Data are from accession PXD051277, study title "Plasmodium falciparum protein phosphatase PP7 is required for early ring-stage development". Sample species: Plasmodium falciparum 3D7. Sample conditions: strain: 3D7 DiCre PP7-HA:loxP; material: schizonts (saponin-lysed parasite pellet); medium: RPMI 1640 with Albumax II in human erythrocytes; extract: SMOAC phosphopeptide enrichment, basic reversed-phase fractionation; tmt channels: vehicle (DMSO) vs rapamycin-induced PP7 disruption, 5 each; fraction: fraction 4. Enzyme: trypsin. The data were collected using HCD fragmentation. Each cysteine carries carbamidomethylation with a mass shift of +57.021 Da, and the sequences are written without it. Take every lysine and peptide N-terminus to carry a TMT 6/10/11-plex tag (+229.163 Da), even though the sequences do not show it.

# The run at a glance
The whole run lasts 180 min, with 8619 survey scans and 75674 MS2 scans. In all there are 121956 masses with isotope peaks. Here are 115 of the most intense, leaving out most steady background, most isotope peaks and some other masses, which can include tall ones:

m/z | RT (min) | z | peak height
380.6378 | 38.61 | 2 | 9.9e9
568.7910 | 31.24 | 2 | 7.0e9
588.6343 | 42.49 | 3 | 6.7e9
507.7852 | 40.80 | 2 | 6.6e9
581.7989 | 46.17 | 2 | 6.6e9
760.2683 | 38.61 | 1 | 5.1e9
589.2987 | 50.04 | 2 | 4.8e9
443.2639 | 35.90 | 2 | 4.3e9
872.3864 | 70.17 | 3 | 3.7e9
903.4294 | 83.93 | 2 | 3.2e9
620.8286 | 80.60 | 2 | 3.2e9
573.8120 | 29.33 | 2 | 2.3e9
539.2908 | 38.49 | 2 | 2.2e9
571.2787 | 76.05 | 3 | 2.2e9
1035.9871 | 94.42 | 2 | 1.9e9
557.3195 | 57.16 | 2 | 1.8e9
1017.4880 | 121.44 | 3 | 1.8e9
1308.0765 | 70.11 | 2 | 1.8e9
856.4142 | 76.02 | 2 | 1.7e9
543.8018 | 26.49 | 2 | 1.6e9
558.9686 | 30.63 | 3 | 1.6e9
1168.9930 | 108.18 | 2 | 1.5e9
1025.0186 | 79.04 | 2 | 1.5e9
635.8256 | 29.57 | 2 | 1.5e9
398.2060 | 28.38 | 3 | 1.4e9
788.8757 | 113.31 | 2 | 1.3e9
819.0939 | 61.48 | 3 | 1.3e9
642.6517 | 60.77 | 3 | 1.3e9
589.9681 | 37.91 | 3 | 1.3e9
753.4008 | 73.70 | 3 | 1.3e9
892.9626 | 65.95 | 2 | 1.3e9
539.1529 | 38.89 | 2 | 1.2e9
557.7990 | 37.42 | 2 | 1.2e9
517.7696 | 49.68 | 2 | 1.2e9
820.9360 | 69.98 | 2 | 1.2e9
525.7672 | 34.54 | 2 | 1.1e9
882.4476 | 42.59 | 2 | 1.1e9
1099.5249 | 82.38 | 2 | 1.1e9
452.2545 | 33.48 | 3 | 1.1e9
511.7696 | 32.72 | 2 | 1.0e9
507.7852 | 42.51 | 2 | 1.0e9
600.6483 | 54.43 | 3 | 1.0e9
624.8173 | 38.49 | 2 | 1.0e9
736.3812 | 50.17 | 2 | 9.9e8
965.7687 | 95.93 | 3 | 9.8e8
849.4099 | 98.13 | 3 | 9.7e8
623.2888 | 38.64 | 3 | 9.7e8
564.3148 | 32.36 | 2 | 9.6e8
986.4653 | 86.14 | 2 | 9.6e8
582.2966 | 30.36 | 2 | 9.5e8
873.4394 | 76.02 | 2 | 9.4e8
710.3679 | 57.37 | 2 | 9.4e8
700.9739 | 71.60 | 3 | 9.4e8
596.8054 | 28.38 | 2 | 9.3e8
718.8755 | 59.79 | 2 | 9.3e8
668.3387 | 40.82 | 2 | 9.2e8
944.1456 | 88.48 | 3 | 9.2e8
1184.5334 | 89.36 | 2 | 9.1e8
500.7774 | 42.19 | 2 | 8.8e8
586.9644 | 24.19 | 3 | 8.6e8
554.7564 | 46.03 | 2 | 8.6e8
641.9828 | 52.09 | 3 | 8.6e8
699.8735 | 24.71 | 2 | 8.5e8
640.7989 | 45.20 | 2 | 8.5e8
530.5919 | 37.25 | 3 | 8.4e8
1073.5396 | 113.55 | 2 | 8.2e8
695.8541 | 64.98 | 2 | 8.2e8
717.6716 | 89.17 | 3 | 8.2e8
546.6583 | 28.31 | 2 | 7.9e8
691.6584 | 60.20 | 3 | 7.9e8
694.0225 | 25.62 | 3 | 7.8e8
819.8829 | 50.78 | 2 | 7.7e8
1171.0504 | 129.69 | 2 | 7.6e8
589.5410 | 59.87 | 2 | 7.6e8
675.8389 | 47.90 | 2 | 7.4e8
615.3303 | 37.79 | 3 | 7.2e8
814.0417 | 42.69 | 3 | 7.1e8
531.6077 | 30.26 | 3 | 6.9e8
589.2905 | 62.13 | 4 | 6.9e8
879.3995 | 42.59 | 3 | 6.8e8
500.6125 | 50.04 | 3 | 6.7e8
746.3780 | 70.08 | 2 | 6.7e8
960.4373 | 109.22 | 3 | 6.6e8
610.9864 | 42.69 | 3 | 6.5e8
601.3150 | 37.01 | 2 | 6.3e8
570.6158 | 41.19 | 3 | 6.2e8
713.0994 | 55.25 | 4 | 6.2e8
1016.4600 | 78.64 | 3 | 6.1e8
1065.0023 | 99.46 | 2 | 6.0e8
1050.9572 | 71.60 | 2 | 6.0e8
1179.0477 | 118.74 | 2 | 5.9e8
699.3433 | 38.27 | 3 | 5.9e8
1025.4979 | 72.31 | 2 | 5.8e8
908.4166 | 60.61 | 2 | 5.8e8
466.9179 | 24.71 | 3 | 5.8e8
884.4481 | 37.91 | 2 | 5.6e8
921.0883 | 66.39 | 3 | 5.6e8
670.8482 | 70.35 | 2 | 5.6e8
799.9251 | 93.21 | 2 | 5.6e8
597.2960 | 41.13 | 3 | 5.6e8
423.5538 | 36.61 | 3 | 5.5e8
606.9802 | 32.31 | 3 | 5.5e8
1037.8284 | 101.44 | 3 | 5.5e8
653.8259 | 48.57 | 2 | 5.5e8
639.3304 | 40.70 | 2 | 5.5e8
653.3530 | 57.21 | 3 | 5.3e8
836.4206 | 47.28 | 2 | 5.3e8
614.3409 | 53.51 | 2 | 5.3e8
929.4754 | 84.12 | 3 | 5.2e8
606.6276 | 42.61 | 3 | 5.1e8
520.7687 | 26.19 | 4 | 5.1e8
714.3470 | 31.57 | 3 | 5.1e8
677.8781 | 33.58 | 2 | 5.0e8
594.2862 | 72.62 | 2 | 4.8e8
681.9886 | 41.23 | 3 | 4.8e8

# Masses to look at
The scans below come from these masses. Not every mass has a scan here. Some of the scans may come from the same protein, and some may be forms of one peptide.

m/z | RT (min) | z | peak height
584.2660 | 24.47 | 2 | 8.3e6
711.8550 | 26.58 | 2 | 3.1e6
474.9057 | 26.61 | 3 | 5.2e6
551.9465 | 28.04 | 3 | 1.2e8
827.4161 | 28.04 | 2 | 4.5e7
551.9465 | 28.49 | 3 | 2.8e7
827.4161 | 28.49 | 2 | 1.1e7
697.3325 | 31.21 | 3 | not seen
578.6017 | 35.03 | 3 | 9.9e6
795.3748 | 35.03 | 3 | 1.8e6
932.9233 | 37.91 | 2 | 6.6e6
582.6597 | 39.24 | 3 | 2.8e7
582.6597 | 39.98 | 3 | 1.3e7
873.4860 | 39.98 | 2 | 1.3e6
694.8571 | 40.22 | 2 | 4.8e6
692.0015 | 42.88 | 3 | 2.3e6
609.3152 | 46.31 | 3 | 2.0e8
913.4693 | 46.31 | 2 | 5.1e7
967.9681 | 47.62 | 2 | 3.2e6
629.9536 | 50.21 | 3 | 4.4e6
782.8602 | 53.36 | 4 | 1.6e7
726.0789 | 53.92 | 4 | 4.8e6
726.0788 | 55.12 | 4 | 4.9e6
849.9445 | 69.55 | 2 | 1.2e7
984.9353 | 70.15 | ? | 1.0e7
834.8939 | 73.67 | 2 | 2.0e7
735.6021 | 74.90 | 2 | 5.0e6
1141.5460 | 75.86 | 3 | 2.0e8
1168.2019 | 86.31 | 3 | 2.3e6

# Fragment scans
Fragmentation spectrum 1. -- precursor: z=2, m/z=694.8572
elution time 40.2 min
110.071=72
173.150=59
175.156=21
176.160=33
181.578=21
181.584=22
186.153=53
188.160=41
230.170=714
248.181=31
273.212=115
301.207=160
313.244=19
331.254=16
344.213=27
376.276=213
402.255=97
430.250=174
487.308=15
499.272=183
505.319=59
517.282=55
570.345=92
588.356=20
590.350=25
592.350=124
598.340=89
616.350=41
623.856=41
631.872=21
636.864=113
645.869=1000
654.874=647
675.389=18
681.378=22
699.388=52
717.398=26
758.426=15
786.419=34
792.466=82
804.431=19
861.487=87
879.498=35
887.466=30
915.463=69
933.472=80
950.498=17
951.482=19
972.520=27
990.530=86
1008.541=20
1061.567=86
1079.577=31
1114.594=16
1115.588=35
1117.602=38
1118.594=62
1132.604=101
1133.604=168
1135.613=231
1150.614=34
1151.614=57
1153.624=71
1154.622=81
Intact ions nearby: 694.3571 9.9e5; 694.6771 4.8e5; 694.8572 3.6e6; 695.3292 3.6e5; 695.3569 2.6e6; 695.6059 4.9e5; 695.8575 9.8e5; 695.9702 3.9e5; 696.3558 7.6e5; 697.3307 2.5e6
Top hit: AESVT[+79.9663]SEK
Posterior probability: 70%
Other possibilities: AES[+79.9663]VTSEK (prob. 10%); AESVTS[+79.9663]EK (prob. 10%)
These differ only in where the modification sits.
Annotated peaks (best match): precursor-H3PO4²⁺ (645.869); tag ion (230.170); y1 (376.276); b3-H2O (499.272); b2 (430.250); b1 (301.207); y3 (592.350); a1 (273.212); a2 (402.255); b4-H2O (598.340); y6-H3PO4 (861.487); y7-H3PO4 (990.530); b7-H3PO4 (915.463); y2 (505.319); b3 (517.282); b5-H3PO4 (699.388); b4 (616.350); b6-H3PO4 (786.419); a4 (588.356); y4-H3PO4 (675.389); y2-H2O (487.308)

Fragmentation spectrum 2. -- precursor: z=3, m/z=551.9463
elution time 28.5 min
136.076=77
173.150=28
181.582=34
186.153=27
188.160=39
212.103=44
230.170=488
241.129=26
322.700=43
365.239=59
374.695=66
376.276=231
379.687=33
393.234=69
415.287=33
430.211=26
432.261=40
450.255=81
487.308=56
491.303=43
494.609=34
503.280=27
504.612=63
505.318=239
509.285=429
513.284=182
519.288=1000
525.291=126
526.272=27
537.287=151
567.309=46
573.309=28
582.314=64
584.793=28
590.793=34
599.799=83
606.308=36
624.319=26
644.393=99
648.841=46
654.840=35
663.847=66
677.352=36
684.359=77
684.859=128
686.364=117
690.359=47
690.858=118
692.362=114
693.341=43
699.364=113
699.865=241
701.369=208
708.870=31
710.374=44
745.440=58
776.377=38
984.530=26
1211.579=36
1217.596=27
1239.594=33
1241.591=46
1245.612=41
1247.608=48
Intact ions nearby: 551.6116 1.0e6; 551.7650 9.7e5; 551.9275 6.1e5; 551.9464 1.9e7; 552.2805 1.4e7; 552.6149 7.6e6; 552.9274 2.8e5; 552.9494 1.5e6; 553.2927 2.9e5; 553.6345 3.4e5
Top hit: YGSSS[+79.9663]TTREK
Posterior probability: 85%
Other possibilities: YGSS[+79.9663]STTREK (prob. 10%)
These differ only in where the modification sits.
Annotated peaks (best match): precursor-H3PO4³⁺ (519.288); tag ion (230.170); y2 (505.318); y1 (376.276); b3 (537.287); y3-NH3 (644.393); b2 (450.255); imm Y (136.076); b1 (393.234); y9-H3PO4²⁺ (582.314); a1 (365.239); y4-NH3 (745.440); y2-H2O (487.308); y3-NH3²⁺ (322.700); b5-H3PO4 (693.341); y5²⁺ (432.261); b4-H2O (606.308); b9-H3PO4²⁺ (590.793); b8-H3PO4²⁺ (526.272); b4 (624.319)

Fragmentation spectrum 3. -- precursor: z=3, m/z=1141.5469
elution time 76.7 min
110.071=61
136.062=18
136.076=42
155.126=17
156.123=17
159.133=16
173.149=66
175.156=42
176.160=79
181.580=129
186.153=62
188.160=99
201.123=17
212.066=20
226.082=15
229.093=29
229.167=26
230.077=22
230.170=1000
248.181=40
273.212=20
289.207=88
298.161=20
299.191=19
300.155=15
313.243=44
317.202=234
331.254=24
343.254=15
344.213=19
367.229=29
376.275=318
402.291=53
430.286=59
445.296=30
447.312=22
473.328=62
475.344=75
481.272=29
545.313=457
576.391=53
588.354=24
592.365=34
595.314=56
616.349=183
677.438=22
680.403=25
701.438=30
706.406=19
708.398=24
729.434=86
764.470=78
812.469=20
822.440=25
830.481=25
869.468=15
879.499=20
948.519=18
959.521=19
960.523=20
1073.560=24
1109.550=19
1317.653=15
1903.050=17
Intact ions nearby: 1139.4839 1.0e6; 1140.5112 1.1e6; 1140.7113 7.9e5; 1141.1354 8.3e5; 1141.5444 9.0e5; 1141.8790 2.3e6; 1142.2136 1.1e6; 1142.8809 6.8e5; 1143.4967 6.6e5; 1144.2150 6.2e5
Top hit: SIDALTENENNKNDAECS[+79.9663]DSTTVK
Posterior probability: 99%
Annotated peaks: tag ion (230.170); b3 (545.313); y1 (376.275); b1 (317.202); b4 (616.349); a1 (289.207); b5 (729.434); y5 (764.470); y2 (475.344); b2 (430.286); y3 (576.391); a2 (402.291); a5 (701.438); NN internal (229.093); b6 (830.481); b8 (1073.560); a4 (588.354); ND internal (230.077); y4 (677.438); b6-H2O (812.469); b7 M+1 (960.523); y6 (879.499); b7 (959.521); y7-H3PO4 (948.519); TV internal (201.123); IDA internal (300.155)

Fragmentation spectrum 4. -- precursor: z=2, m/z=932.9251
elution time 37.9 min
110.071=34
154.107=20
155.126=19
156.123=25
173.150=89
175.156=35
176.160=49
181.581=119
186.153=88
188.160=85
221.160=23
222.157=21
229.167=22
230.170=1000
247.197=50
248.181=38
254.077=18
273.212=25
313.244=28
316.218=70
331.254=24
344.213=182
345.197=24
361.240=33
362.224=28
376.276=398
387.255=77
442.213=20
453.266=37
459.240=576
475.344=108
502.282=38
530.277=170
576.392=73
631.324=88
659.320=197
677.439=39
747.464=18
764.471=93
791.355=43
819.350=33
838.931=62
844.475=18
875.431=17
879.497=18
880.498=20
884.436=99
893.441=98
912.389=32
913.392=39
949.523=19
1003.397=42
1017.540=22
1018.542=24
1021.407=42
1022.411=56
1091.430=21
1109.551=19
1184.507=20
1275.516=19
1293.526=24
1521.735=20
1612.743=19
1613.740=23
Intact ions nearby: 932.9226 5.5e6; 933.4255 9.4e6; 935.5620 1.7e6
Compared with scan 3, this peptide measures about 1557.78 Da lighter. The peaks in common include that scan's y1, y2, y3, y4, y5 and y6.
Top hit: NDAECS[+79.9663]DSTTVK
Posterior probability: 98%
Annotated peaks: tag ion (230.170); b2 (459.240); y1 (376.276); b4 (659.320); b1 (344.213); b3 (530.277); y2 (475.344); y5 (764.471); a4 (631.324); y3 (576.392); a1 (316.218); a5 (791.355); b7-H3PO4 (1003.397); y4 (677.439); a3 (502.282); b5 (819.350); y6 M+1 (880.498); b2-NH3 (442.213); y6 (879.497)

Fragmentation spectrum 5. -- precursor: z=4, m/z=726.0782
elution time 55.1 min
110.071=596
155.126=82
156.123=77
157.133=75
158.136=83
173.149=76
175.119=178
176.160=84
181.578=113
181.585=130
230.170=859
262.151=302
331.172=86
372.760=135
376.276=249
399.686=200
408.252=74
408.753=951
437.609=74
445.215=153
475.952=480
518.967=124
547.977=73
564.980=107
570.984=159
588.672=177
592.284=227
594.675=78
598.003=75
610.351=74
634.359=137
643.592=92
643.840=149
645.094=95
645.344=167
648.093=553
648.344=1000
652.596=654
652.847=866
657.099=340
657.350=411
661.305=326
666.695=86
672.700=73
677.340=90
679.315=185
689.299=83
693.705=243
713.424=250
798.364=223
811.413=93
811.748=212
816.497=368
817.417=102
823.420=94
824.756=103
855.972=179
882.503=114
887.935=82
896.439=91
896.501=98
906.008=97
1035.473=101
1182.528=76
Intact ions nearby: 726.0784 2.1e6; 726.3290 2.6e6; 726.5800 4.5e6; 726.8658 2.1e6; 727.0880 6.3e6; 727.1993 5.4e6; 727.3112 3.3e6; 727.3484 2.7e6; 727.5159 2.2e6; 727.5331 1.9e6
Top hit: KNDHKDES[+79.9663]S[+79.9663]VHSFNS[+79.9663]SR
Posterior probability: 40%
Other possibilities: KNDHKDESS[+79.9663]VHS[+79.9663]FNS[+79.9663]SR (prob. 35%); KNDHKDES[+79.9663]SVHS[+79.9663]FNS[+79.9663]SR (prob. 15%)
These differ only in where the modification sits.
Annotated peaks (best match): b3²⁺ (408.753); tag ion (230.170); imm H (110.071); b6³⁺ (475.952); b3 (816.497); y2 (262.151); b6²⁺ (713.424); y5-H3PO4 (592.284); y6-H3PO4 (679.315); y1 (175.119); y4-H3PO4 (445.215); b7³⁺ (518.967); y3-H3PO4 (331.172); b5³⁺ (437.609); DHK internal (610.351)

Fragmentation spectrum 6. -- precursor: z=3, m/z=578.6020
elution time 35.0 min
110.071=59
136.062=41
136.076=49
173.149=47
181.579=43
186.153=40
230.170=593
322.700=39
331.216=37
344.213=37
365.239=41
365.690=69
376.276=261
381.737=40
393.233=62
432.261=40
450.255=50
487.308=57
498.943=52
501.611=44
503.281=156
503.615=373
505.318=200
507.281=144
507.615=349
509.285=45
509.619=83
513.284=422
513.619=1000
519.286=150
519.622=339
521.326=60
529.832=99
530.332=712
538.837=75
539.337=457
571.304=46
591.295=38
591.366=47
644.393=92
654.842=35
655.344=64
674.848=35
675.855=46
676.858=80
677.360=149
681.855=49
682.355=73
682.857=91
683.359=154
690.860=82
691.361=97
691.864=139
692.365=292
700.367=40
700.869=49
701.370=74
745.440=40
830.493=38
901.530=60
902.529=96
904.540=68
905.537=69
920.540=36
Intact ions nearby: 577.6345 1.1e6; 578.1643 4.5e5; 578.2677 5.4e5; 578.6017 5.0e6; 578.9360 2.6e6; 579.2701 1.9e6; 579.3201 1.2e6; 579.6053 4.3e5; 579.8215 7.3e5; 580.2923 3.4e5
Top hit: YGS[+79.9663]S[+79.9663]STTREK
Posterior probability: 40%
Other possibilities: YGS[+79.9663]SS[+79.9663]TTREK (prob. 35%); YGSS[+79.9663]S[+79.9663]TTREK (prob. 10%)
These differ only in where the modification sits.
Annotated peaks (best match): tag ion (230.170); y1 (376.276); y2 (505.318); y3-NH3 (644.393); b1 (393.233); y2-H2O (487.308); b2 (450.255); imm Y (136.076); a1 (365.239); y4²⁺ (381.737); y4-NH3 (745.440); y5²⁺ (432.261); y3-NH3²⁺ (322.700); y3²⁺ (331.216)

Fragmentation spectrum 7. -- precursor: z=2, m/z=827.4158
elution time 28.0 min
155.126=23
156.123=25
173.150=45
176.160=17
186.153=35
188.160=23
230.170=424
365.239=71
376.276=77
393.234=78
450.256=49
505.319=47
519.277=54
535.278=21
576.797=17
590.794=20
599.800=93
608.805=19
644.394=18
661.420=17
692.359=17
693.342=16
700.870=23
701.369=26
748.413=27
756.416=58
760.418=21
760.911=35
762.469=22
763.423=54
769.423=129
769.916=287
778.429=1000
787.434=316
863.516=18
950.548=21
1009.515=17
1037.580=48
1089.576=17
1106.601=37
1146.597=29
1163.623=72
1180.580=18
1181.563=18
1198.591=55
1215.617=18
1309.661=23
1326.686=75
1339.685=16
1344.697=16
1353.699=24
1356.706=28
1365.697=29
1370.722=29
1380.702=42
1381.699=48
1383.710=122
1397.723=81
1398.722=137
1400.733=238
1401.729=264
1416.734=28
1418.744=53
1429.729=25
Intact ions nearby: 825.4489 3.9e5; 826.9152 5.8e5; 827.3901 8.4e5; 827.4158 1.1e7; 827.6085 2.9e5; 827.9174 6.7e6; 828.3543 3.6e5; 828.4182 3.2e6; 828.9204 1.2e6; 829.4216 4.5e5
The same neutral mass as scan 2, at another charge. A modification may sit on another residue here, which would move the fragments between the two sites. Recurring here: scan 2's b1, b2, y1 and y2.
Top hit: YGS[+79.9663]SSTTREK
Posterior probability: 99%
Annotated peaks: precursor-H3PO4²⁺ (778.429); tag ion (230.170); b1 (393.234); y1 (376.276); y9-H3PO4 (1163.623); a1 (365.239); b3-H3PO4 (519.277); b2 (450.256); y7 (1037.580); y2 (505.319); y8-H3PO4 (1106.601); y4 (762.469); y6 (950.548); b9-H3PO4²⁺ (590.794); y5 (863.516); b9-H3PO4 (1180.580); y3-NH3 (644.394); y3 (661.420); b5-H3PO4 (693.342)

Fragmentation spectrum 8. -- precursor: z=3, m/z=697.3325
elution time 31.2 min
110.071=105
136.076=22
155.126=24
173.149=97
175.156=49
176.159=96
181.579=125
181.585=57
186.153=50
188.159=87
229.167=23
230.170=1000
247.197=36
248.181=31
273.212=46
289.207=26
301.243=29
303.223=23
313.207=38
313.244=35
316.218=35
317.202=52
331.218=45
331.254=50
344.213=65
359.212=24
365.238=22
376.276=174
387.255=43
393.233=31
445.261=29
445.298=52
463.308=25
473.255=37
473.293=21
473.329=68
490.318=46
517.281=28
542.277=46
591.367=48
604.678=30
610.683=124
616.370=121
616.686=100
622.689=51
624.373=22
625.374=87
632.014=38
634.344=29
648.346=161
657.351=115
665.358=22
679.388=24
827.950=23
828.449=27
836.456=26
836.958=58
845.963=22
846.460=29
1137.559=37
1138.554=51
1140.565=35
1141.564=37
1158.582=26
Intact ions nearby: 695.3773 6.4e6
Top hit: NES[+79.9663]M[+15.9949]KSS[+79.9663]TTNK
Posterior probability: 30%
Other possibilities: NES[+79.9663]M[+15.9949]KS[+79.9663]STTNK (prob. 25%); NES[+79.9663]M[+15.9949]KSST[+79.9663]TNK (prob. 20%); NESM[+15.9949]KS[+79.9663]S[+79.9663]TTNK (prob. 5%)
These differ only in where the modification sits.
Annotated peaks (best match): tag ion (230.170); y1 (376.276); b1 (344.213); y3 (591.367); y2 (490.318); b3-H3PO4 (542.277); b2 (473.255); a1 (316.218); a2 (445.261); y2-NH3 (473.293)

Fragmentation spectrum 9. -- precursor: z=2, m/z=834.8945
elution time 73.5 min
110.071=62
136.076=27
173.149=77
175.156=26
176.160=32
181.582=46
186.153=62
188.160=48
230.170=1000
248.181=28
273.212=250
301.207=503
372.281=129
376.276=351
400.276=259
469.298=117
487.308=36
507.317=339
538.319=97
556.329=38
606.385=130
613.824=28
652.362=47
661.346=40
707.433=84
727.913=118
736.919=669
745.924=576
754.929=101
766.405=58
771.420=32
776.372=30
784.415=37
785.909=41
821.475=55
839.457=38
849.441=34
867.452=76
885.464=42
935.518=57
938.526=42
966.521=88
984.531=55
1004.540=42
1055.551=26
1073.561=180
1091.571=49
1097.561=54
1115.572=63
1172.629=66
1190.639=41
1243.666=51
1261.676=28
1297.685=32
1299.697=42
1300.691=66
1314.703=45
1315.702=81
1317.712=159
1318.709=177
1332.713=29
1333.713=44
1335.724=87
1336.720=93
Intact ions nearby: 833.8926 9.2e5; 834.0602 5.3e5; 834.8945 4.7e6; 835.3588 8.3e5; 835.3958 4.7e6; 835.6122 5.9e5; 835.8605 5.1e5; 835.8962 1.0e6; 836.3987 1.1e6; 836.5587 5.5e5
Top hit: AVS[+79.9663]S[+79.9663]NNTVMK
Posterior probability: 95%
Annotated peaks: tag ion (230.170); b1 (301.207); y1 (376.276); y2 (507.317); b2 (400.276); a1 (273.212); y3 (606.385); a2 (372.281); b3-H3PO4 (469.298); y4 (707.433); y6 (935.518); y5 (821.475); y7-H3PO4 (1004.540); precursor-H3PO4²⁺ (785.909)

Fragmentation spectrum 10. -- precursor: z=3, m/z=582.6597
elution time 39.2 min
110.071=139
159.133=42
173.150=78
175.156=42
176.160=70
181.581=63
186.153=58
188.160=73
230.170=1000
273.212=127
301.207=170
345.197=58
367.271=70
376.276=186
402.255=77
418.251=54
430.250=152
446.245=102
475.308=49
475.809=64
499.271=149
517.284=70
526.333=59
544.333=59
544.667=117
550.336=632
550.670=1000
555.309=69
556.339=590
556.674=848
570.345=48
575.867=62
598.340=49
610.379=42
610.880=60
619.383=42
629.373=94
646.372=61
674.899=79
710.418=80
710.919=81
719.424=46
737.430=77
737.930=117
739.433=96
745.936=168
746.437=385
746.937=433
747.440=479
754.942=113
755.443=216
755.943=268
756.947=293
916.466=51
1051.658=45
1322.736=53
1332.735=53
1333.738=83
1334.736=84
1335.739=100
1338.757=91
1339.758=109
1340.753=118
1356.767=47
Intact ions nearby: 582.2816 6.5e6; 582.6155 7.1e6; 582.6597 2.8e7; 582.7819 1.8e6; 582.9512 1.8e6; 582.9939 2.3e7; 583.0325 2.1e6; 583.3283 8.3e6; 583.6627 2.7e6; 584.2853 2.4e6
Top hit: AESVT[+79.9663]SEKK
Posterior probability: 55%
Other possibilities: AES[+79.9663]VTSEKK (prob. 25%); AESVTS[+79.9663]EKK (prob. 5%)
These differ only in where the modification sits.
Annotated peaks (best match): tag ion (230.170); y1 (376.276); b1 (301.207); b2 (430.250); b3-H2O (499.271); a1 (273.212); a2 (402.255); b3 (517.284); y2²⁺ (367.271); b4-H2O (598.340); y4²⁺ (475.308)

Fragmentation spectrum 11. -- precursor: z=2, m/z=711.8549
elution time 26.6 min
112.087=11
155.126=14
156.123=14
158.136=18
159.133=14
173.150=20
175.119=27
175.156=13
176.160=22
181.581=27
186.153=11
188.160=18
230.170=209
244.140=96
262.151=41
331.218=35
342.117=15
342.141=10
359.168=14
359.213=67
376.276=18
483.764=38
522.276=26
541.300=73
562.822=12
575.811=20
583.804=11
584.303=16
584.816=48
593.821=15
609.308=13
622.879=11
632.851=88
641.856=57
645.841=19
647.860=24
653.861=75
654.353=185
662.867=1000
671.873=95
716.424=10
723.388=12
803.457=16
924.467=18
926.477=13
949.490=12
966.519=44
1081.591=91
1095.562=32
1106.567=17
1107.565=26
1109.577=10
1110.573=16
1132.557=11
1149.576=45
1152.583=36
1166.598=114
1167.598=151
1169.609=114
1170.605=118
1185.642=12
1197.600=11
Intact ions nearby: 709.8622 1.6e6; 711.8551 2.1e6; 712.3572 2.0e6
Top hit: EYSKDS[+79.9663]R
Posterior probability: 99%
Annotated peaks: precursor-H3PO4²⁺ (662.867); tag ion (230.170); y2-H3PO4 (244.140); b5 (1081.591); b5²⁺ (541.300); b1 (359.213); y6-H3PO4 (966.519); y6-H3PO4²⁺ (483.764); a1 (331.218); y1 (175.119); b2 (522.276); b6-H3PO4²⁺ (575.811); y5-H3PO4 (803.457); y2 (342.117); y3-H3PO4 (359.168); b3 (609.308); YSKD internal (723.388); imm R-NH3 (112.087); y4-H3PO4 (716.424)

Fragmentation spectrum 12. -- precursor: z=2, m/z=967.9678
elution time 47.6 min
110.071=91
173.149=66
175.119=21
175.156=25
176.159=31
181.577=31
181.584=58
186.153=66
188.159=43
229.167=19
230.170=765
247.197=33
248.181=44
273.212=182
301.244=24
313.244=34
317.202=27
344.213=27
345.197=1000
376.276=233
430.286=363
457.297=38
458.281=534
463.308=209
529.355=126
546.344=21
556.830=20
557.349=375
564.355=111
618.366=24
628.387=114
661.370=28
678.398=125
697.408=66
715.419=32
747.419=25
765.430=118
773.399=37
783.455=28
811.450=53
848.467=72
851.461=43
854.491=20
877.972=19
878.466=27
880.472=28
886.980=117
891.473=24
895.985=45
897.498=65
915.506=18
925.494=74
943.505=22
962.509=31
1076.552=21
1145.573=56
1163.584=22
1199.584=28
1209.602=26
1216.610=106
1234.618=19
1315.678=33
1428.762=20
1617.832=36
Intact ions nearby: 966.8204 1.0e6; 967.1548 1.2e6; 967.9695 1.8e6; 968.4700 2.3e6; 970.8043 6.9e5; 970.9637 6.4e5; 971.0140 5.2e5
Top hit: DIVAS[+79.9663]NNM[+15.9949]SNTSK
Posterior probability: 55%
Other possibilities: DIVASNNM[+15.9949]S[+79.9663]NTSK (prob. 45%)
These differ only in where the modification sits.
Annotated peaks (best match): b1 (345.197); tag ion (230.170); b2 (458.281); b3 (557.349); a2 (430.286); y1 (376.276); y2 (463.308); a3 (529.355); y4 (678.398); y5 (765.430); b4 (628.387); y3 (564.355); b7-H3PO4 (925.494); y6-CH4SO (848.467); b5-H3PO4 (697.408); b6-H3PO4 (811.450); y7-CH4SO (962.509); y4-NH3 (661.370); a1 (317.202); y5-H2O (747.419); y3-H2O (546.344); y8-CH4SO (1076.552)

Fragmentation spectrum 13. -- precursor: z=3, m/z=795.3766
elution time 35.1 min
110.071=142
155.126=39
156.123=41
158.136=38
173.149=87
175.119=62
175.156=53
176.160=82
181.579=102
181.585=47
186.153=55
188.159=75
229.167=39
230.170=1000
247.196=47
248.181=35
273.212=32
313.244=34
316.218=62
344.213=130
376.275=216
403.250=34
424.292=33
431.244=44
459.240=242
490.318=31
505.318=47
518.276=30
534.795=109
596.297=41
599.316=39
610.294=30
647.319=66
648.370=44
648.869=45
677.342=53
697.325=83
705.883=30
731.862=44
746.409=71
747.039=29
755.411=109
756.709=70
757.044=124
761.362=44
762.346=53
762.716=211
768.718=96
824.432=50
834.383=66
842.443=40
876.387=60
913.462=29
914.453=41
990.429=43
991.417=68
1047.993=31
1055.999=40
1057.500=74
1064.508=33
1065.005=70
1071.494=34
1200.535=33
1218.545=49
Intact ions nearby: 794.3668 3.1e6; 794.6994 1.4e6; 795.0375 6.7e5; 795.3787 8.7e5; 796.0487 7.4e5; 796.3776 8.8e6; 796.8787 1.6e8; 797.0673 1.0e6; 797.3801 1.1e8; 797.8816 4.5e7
Top hit: NDHKDESS[+79.9663]VHSFNSSR
Posterior probability: 60%
Other possibilities: NDHKDES[+79.9663]SVHSFNSSR (prob. 30%)
These differ only in where the modification sits.
Annotated peaks (best match): tag ion (230.170); b2 (459.240); precursor-H3PO4³⁺ (762.716); imm H (110.071); b1 (344.213); b5²⁺ (534.795); y6 (697.325); y7 (834.383); y1 (175.119); a1 (316.218); b8-H3PO4²⁺ (677.342); y11-H3PO4 (1218.545); a2 (431.244); y14-H3PO4²⁺ (914.453); b3 (596.297); b6²⁺ (599.316); y5 (610.294)

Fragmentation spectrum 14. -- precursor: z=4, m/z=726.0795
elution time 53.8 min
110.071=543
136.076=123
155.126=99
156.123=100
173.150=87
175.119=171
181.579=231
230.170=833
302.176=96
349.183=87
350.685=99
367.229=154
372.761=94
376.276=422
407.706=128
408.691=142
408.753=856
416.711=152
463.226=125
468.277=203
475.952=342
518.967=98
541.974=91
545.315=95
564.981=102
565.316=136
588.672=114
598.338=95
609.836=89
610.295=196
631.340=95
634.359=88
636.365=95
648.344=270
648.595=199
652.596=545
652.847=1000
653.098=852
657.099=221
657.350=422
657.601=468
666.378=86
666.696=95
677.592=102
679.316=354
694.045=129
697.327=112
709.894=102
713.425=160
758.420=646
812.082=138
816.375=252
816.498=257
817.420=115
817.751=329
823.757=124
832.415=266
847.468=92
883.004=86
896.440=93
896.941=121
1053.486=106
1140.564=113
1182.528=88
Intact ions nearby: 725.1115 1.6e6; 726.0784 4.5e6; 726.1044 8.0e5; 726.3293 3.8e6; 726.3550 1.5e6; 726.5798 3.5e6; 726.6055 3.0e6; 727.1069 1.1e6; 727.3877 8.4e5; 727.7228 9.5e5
Top hit: KNDHKDES[+79.9663]S[+79.9663]VHS[+79.9663]FNSSR
Posterior probability: 90%
Annotated peaks: b3²⁺ (408.753); tag ion (230.170); imm H (110.071); y6-H3PO4 (679.316); b6³⁺ (475.952); b3 (816.498); y7-H3PO4 (816.375); b4-H2O²⁺ (468.277); y5 (610.295); y1 (175.119); b6²⁺ (713.425); y7-H3PO4²⁺ (408.691); y4 (463.226); b7³⁺ (518.967); y3 (349.183)

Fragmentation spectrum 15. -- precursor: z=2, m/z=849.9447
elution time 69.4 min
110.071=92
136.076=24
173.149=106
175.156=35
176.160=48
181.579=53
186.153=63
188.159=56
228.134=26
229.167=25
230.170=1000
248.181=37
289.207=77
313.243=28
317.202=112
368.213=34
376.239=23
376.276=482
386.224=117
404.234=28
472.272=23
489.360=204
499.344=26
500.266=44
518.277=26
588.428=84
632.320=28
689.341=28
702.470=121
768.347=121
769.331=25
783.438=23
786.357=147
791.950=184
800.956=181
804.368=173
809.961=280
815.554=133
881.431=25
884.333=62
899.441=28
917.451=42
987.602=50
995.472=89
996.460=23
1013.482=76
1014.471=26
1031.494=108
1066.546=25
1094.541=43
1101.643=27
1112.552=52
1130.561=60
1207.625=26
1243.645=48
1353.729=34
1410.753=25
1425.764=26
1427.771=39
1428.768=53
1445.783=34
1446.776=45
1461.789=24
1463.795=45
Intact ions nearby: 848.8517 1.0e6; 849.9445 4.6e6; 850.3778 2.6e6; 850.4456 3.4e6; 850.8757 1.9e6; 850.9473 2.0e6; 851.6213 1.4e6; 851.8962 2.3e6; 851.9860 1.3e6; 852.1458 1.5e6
Top hit: SS[+79.9663]NNGDINVIK
Posterior probability: 98%
Annotated peaks: tag ion (230.170); y1 (376.276); y2 (489.360); precursor-H3PO4²⁺ (800.956); b6-H3PO4 (786.357); y5 (815.554); y4 (702.470); b2-H3PO4 (386.224); b1 (317.202); y3 (588.428); a1 (289.207); b8-H3PO4 (1013.482); b6 (884.333); b9-H3PO4 (1112.552); y7 (987.602); b3-H3PO4 (500.266); b7-H3PO4 (899.441); y8 (1101.643)

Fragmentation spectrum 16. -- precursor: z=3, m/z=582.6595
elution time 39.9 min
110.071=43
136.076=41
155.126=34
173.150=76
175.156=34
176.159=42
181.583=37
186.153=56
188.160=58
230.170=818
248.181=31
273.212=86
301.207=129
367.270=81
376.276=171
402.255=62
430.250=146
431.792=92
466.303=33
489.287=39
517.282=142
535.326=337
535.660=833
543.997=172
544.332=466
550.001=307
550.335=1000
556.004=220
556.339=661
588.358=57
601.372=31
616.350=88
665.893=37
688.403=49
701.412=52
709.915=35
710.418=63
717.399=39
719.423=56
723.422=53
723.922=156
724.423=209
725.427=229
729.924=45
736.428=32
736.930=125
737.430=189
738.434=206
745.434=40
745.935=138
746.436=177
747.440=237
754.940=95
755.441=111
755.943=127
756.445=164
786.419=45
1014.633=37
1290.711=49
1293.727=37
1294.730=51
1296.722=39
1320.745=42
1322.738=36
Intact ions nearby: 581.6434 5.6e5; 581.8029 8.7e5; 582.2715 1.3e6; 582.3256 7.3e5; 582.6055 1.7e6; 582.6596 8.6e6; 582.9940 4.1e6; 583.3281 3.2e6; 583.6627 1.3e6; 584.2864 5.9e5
Top hit: AESVTS[+79.9663]EKK
Posterior probability: 99%
Annotated peaks: tag ion (230.170); precursor-H3PO4³⁺ (550.001); y1 (376.276); b2 (430.250); b3 (517.282); b1 (301.207); y3²⁺ (431.792); b4 (616.350); a1 (273.212); y2²⁺ (367.270); a2 (402.255); a4 (588.358); b6-H3PO4 (786.419); a3 (489.287); b5 (717.399); y4-H3PO4²⁺ (466.303)

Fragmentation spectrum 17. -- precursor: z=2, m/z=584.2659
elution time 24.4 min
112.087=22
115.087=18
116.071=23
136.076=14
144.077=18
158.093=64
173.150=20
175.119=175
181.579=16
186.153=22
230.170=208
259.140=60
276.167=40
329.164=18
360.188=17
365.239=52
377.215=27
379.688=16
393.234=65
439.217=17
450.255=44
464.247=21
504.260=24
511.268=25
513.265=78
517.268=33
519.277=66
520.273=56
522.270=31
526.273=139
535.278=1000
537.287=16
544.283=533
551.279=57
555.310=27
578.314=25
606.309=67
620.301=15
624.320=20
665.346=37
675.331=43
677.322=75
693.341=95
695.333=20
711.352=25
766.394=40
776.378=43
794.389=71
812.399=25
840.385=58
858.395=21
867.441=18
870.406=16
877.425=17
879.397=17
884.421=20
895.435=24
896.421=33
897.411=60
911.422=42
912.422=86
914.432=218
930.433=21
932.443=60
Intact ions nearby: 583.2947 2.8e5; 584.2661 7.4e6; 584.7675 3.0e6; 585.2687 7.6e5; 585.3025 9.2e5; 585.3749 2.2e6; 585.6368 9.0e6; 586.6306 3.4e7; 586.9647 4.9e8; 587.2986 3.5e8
Relative to scan 7, the neutral mass is about 486.30 Da lighter. Shared peaks include that scan's b1 and b2. Shifted by that mass: that scan's y3 to 175.119 (y1 here), y4 to 276.167 (y2 here), y5 to 377.215 (y3 here), y6 to 464.247 (y4 here), y7 to 551.279 (y5 here).
Top hit: YGS[+79.9663]SSTTR
Posterior probability: 90%
Other possibilities: YGSS[+79.9663]STTR (prob. 10%)
These differ only in where the modification sits.
Annotated peaks (best match): precursor-H3PO4²⁺ (535.278); tag ion (230.170); y1 (175.119); b5-H3PO4 (693.341); y7-H3PO4 (677.322); b6-H3PO4 (794.389); b4-H3PO4 (606.309); b3-H3PO4 (519.277); b1 (393.234); y1-NH3 (158.093); y2-NH3 (259.140); y5 (551.279); a1 (365.239); b2 (450.255); y2 (276.167); y3 (377.215); b7-H3PO4 (895.435); imm R-NH3 (112.087); y4 (464.247); y3-NH3 (360.188); y6-H3PO4 (620.301); imm Y (136.076)

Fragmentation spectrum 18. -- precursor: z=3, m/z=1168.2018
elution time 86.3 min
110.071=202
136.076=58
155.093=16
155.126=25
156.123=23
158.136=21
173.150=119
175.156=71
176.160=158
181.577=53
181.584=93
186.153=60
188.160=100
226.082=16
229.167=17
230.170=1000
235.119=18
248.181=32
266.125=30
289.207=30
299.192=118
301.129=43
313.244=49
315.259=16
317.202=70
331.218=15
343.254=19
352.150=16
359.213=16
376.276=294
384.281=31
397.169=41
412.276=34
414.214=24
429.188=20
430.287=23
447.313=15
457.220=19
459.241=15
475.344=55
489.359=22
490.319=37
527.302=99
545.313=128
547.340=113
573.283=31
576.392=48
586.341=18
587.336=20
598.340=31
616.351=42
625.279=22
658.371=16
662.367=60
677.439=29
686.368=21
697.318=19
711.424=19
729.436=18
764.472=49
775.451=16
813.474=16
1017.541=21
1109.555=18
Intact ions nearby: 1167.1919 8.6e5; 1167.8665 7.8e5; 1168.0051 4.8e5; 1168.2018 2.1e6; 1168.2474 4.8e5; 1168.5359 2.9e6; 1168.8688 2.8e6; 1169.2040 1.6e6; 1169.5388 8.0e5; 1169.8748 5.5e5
Relative to scan 3, the neutral mass is about 79.96 Da heavier. Recurring here: scan 3's b3, b4, b5, y1, y2, y3, y4 and y5.
Top hit: SIDALT[+79.9663]ENENNKNDAECS[+79.9663]DSTTVK
Posterior probability: 85%
Annotated peaks: tag ion (230.170); y1 (376.276); b3 (545.313); b3-H2O (527.302); b1 (317.202); y2 (475.344); y5 (764.472); y3 (576.392); b4 (616.351); b2-H2O (412.276); b4-H2O (598.340); a1 (289.207); y4 (677.439); b2 (430.287); KND internal (587.336); b5-H2O (711.424); b5 (729.436); KNDA internal (658.371)

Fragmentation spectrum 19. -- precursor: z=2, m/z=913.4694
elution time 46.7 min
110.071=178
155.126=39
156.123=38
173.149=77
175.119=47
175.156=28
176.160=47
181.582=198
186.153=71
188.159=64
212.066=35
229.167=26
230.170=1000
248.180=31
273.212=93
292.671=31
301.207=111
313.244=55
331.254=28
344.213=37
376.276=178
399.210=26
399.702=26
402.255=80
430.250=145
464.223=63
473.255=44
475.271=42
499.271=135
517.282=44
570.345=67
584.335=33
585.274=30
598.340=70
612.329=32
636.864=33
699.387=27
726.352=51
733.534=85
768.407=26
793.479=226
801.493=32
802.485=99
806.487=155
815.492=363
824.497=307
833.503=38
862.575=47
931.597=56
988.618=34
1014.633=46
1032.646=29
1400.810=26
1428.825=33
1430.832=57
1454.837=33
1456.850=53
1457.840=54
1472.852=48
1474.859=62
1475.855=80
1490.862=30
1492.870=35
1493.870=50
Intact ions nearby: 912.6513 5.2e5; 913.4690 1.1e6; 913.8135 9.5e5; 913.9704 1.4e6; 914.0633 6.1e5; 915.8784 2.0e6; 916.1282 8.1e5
Relative to scan 16, this peptide measures about 79.97 Da heavier. The peaks in common include scan 16's b1, b2 and y1.
Top hit: AES[+79.9663]VTS[+79.9663]EKK
Posterior probability: 90%
Other possibilities: AESVT[+79.9663]S[+79.9663]EKK (prob. 5%)
These differ only in where the modification sits.
Annotated peaks (best match): tag ion (230.170); y1 (376.276); b2 (430.250); b3-H3PO4 (499.271); b1 (301.207); a1 (273.212); y2 (733.534); a2 (402.255); b4-H3PO4 (598.340); y4-H3PO4 (931.597); y3 (862.575); y5-H3PO4 (1032.646); b5-H3PO4 (699.387)

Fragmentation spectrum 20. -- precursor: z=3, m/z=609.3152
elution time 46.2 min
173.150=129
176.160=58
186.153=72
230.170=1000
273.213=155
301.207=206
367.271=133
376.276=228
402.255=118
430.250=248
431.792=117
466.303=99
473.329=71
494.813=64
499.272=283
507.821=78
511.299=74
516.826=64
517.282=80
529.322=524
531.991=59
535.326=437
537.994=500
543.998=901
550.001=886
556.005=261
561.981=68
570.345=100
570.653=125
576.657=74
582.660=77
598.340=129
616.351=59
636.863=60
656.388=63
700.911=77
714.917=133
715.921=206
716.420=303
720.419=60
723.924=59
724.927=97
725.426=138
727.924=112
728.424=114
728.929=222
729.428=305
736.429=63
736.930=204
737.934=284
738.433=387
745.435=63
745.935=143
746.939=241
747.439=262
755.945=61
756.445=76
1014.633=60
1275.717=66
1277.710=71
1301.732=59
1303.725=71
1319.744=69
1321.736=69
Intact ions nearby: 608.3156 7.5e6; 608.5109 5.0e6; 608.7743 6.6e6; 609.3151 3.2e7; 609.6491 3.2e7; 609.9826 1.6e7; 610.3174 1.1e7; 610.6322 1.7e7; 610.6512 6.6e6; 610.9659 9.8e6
The same neutral mass as scan 19, at another charge. A modification may sit on another residue here, which would move the fragments between the two sites. Recurring here: scan 19's b1, b2 and y1.
Top hit: AESVT[+79.9663]S[+79.9663]EKK
Posterior probability: 80%
Other possibilities: AES[+79.9663]VTS[+79.9663]EKK (prob. 15%)
These differ only in where the modification sits.
Annotated peaks (best match): tag ion (230.170); b3-H2O (499.272); b2 (430.250); y1 (376.276); b1 (301.207); a1 (273.213); y2²⁺ (367.271); b4-H2O (598.340); a2 (402.255); y3²⁺ (431.792); y4-H3PO4²⁺ (466.303); b3 (517.282); precursor-H3PO4³⁺ (576.657); b4 (616.351)

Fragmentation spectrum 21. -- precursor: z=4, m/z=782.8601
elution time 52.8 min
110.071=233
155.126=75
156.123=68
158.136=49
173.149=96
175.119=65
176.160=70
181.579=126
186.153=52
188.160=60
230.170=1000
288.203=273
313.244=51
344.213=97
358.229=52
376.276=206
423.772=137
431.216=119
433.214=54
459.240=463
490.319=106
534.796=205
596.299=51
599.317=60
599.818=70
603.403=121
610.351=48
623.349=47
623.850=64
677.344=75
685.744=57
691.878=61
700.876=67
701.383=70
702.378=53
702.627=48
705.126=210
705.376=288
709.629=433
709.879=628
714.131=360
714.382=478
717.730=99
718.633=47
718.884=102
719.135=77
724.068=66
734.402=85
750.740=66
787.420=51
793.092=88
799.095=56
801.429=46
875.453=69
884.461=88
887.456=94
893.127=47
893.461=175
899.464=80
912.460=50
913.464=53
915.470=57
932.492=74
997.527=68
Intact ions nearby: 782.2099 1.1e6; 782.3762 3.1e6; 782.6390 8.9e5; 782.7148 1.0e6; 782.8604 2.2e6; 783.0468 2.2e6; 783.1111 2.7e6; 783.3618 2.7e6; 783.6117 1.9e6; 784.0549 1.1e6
Top hit: NDHKDESS[+79.9663]VHS[+79.9663]FNS[+79.9663]SRLNK
Posterior probability: 25%
Other possibilities: NDHKDESS[+79.9663]VHSFNS[+79.9663]S[+79.9663]RLNK (prob. 15%); NDHKDES[+79.9663]SVHS[+79.9663]FNS[+79.9663]SRLNK (prob. 15%); NDHKDESS[+79.9663]VHS[+79.9663]FNSS[+79.9663]RLNK (prob. 10%)
These differ only in where the modification sits.
Annotated peaks (best match): tag ion (230.170); b2 (459.240); imm H (110.071); y1 (376.276); b5²⁺ (534.796); y5²⁺ (423.772); y3 (603.403); y2 (490.319); b1 (344.213); b8-H3PO4²⁺ (677.344); b6²⁺ M+1 (599.818); b6²⁺ (599.317); b3 (596.299); DHK internal (610.351)

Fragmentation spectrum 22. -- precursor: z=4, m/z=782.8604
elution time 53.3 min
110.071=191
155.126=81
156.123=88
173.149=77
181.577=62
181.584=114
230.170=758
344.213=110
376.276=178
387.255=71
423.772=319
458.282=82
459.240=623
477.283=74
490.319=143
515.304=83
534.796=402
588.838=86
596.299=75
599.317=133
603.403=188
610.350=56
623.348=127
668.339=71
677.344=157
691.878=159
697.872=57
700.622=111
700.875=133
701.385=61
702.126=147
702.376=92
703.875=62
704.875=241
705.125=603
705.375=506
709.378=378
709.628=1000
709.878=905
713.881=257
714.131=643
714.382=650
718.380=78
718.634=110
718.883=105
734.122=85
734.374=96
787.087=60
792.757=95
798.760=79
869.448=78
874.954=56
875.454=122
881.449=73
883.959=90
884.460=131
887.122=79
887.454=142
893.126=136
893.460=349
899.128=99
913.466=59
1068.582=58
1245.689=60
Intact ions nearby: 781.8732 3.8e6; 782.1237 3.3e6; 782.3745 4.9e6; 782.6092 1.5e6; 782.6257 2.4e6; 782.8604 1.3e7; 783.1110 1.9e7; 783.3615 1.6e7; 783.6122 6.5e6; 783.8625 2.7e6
Top hit: NDHKDESS[+79.9663]VHS[+79.9663]FNS[+79.9663]SRLNK
Posterior probability: 45%
Other possibilities: NDHKDES[+79.9663]SVHS[+79.9663]FNS[+79.9663]SRLNK (prob. 25%); NDHKDESS[+79.9663]VHS[+79.9663]FNSS[+79.9663]RLNK (prob. 15%); NDHKDES[+79.9663]SVHS[+79.9663]FNSS[+79.9663]RLNK (prob. 10%)
These differ only in where the modification sits.
Annotated peaks (best match): tag ion (230.170); b2 (459.240); b5²⁺ (534.796); y5²⁺ (423.772); imm H (110.071); y3 (603.403); y1 (376.276); b8-H3PO4²⁺ (677.344); y2 (490.319); b6²⁺ (599.317); b1 (344.213); y8-H3PO4²⁺ (588.838); y7-H3PO4²⁺ (515.304); y6-H3PO4²⁺ (458.282); b3 (596.299); b4²⁺ (477.283); b5 (1068.582); DHK internal (610.350)

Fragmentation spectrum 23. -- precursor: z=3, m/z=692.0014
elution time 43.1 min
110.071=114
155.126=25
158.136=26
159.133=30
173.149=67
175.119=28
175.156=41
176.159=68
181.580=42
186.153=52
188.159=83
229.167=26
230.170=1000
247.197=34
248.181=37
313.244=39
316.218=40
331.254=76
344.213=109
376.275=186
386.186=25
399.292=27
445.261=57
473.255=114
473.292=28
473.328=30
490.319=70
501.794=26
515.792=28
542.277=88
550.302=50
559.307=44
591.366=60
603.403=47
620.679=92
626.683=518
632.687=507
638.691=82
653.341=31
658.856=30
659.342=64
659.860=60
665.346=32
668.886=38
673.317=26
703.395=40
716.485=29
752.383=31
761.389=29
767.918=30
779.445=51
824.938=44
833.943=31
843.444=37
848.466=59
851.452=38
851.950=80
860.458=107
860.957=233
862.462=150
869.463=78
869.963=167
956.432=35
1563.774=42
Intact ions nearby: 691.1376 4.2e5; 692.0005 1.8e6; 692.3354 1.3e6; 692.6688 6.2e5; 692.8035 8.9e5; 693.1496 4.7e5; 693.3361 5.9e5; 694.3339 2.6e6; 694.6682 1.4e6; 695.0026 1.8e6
Top hit: NES[+79.9663]MKS[+79.9663]STTNK
Posterior probability: 55%
Other possibilities: NES[+79.9663]MKSS[+79.9663]TTNK (prob. 20%); NES[+79.9663]MKSST[+79.9663]TNK (prob. 20%)
These differ only in where the modification sits.
Annotated peaks (best match): tag ion (230.170); y1 (376.275); b2 (473.255); b1 (344.213); b3-H3PO4 (542.277); y2 (490.319); precursor-H3PO4³⁺ (659.342); y3 (591.366); y6-H3PO4 (848.466); a2 (445.261); y5 (779.445); a1 (316.218); y8-H3PO4²⁺ (668.886); y9-H3PO4²⁺ (752.383); b5-H3PO4²⁺ (515.792); y2-NH3 (473.292); b4-H3PO4 (673.317)

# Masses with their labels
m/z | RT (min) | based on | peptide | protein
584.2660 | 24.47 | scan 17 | YGS[+79.9663]SSTTR (site uncertain) | Polyadenylate-binding protein-interacting protein 1, putative (Q8IIS9)
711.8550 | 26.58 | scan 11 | EYSKDS[+79.9663]R | Polyadenylate-binding protein-interacting protein 1, putative (Q8IIS9)
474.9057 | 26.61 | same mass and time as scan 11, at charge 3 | EYSKDS[+79.9663]R | Polyadenylate-binding protein-interacting protein 1, putative (Q8IIS9)
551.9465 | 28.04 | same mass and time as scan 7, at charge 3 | YGS[+79.9663]SSTTREK | Polyadenylate-binding protein-interacting protein 1, putative (Q8IIS9)
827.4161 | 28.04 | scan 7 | YGS[+79.9663]SSTTREK | Polyadenylate-binding protein-interacting protein 1, putative (Q8IIS9)
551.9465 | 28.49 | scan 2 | YGSSS[+79.9663]TTREK (site uncertain) | Polyadenylate-binding protein-interacting protein 1, putative (Q8IIS9)
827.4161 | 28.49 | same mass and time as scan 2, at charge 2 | YGSSS[+79.9663]TTREK (site uncertain) | Polyadenylate-binding protein-interacting protein 1, putative (Q8IIS9)
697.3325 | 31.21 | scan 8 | NES[+79.9663]M[+15.9949]KSS[+79.9663]TTNK (only a guess) | Polyadenylate-binding protein-interacting protein 1, putative (Q8IIS9), if the peptide is right
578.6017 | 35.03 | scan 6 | YGS[+79.9663]S[+79.9663]STTREK (site uncertain) | Polyadenylate-binding protein-interacting protein 1, putative (Q8IIS9)
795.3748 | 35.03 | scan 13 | NDHKDESS[+79.9663]VHSFNSSR (site uncertain) | Polyadenylate-binding protein-interacting protein 1, putative (Q8IIS9)
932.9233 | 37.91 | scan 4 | NDAECS[+79.9663]DSTTVK | Polyadenylate-binding protein-interacting protein 1, putative (Q8IIS9)
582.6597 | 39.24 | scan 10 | AESVT[+79.9663]SEKK (site uncertain) | Polyadenylate-binding protein-interacting protein 1, putative (Q8IIS9)
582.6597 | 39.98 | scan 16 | AESVTS[+79.9663]EKK | Polyadenylate-binding protein-interacting protein 1, putative (Q8IIS9)
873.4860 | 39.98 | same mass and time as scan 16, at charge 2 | AESVTS[+79.9663]EKK | Polyadenylate-binding protein-interacting protein 1, putative (Q8IIS9)
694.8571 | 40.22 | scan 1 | AESVT[+79.9663]SEK (site uncertain) | Polyadenylate-binding protein-interacting protein 1, putative (Q8IIS9)
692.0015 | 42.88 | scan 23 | NES[+79.9663]MKS[+79.9663]STTNK (site uncertain) | Polyadenylate-binding protein-interacting protein 1, putative (Q8IIS9)
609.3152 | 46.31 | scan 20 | AESVT[+79.9663]S[+79.9663]EKK (site uncertain) | Polyadenylate-binding protein-interacting protein 1, putative (Q8IIS9)
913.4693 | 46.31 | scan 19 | AES[+79.9663]VTS[+79.9663]EKK (site uncertain) | Polyadenylate-binding protein-interacting protein 1, putative (Q8IIS9)
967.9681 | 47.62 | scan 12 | DIVAS[+79.9663]NNM[+15.9949]SNTSK (site uncertain) | Polyadenylate-binding protein-interacting protein 1, putative (Q8IIS9)
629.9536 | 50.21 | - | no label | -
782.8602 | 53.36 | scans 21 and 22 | NDHKDESS[+79.9663]VHS[+79.9663]FNS[+79.9663]SRLNK (site uncertain) | Polyadenylate-binding protein-interacting protein 1, putative (Q8IIS9)
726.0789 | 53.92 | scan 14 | KNDHKDES[+79.9663]S[+79.9663]VHS[+79.9663]FNSSR | Polyadenylate-binding protein-interacting protein 1, putative (Q8IIS9)
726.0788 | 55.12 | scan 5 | KNDHKDES[+79.9663]S[+79.9663]VHSFNS[+79.9663]SR (site uncertain) | Polyadenylate-binding protein-interacting protein 1, putative (Q8IIS9)
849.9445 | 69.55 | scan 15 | SS[+79.9663]NNGDINVIK | Polyadenylate-binding protein-interacting protein 1, putative (Q8IIS9)
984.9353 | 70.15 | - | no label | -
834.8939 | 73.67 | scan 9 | AVS[+79.9663]S[+79.9663]NNTVMK | Polyadenylate-binding protein-interacting protein 1, putative (Q8IIS9)
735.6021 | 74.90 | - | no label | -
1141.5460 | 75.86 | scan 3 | SIDALTENENNKNDAECS[+79.9663]DSTTVK | Polyadenylate-binding protein-interacting protein 1, putative (Q8IIS9)
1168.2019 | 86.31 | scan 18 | SIDALT[+79.9663]ENENNKNDAECS[+79.9663]DSTTVK | Polyadenylate-binding protein-interacting protein 1, putative (Q8IIS9)

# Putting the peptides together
- Scans 1, 2, 3, 4, 5, 6, 7, 9, 10, 11, 12, 13, 14, 15, 16, 17, 18, 19, 20, 22 and 23: 14 peptides of Polyadenylate-binding protein-interacting protein 1, putative (PF3D7_1107300, Q8IIS9). These scans cover residues 1698-1721, 1740-1750, 1756-1779, 1877-1885, 1931-1957 and 1959-1978 of its 3334 residues. Scans 8 and 21 may belong here too.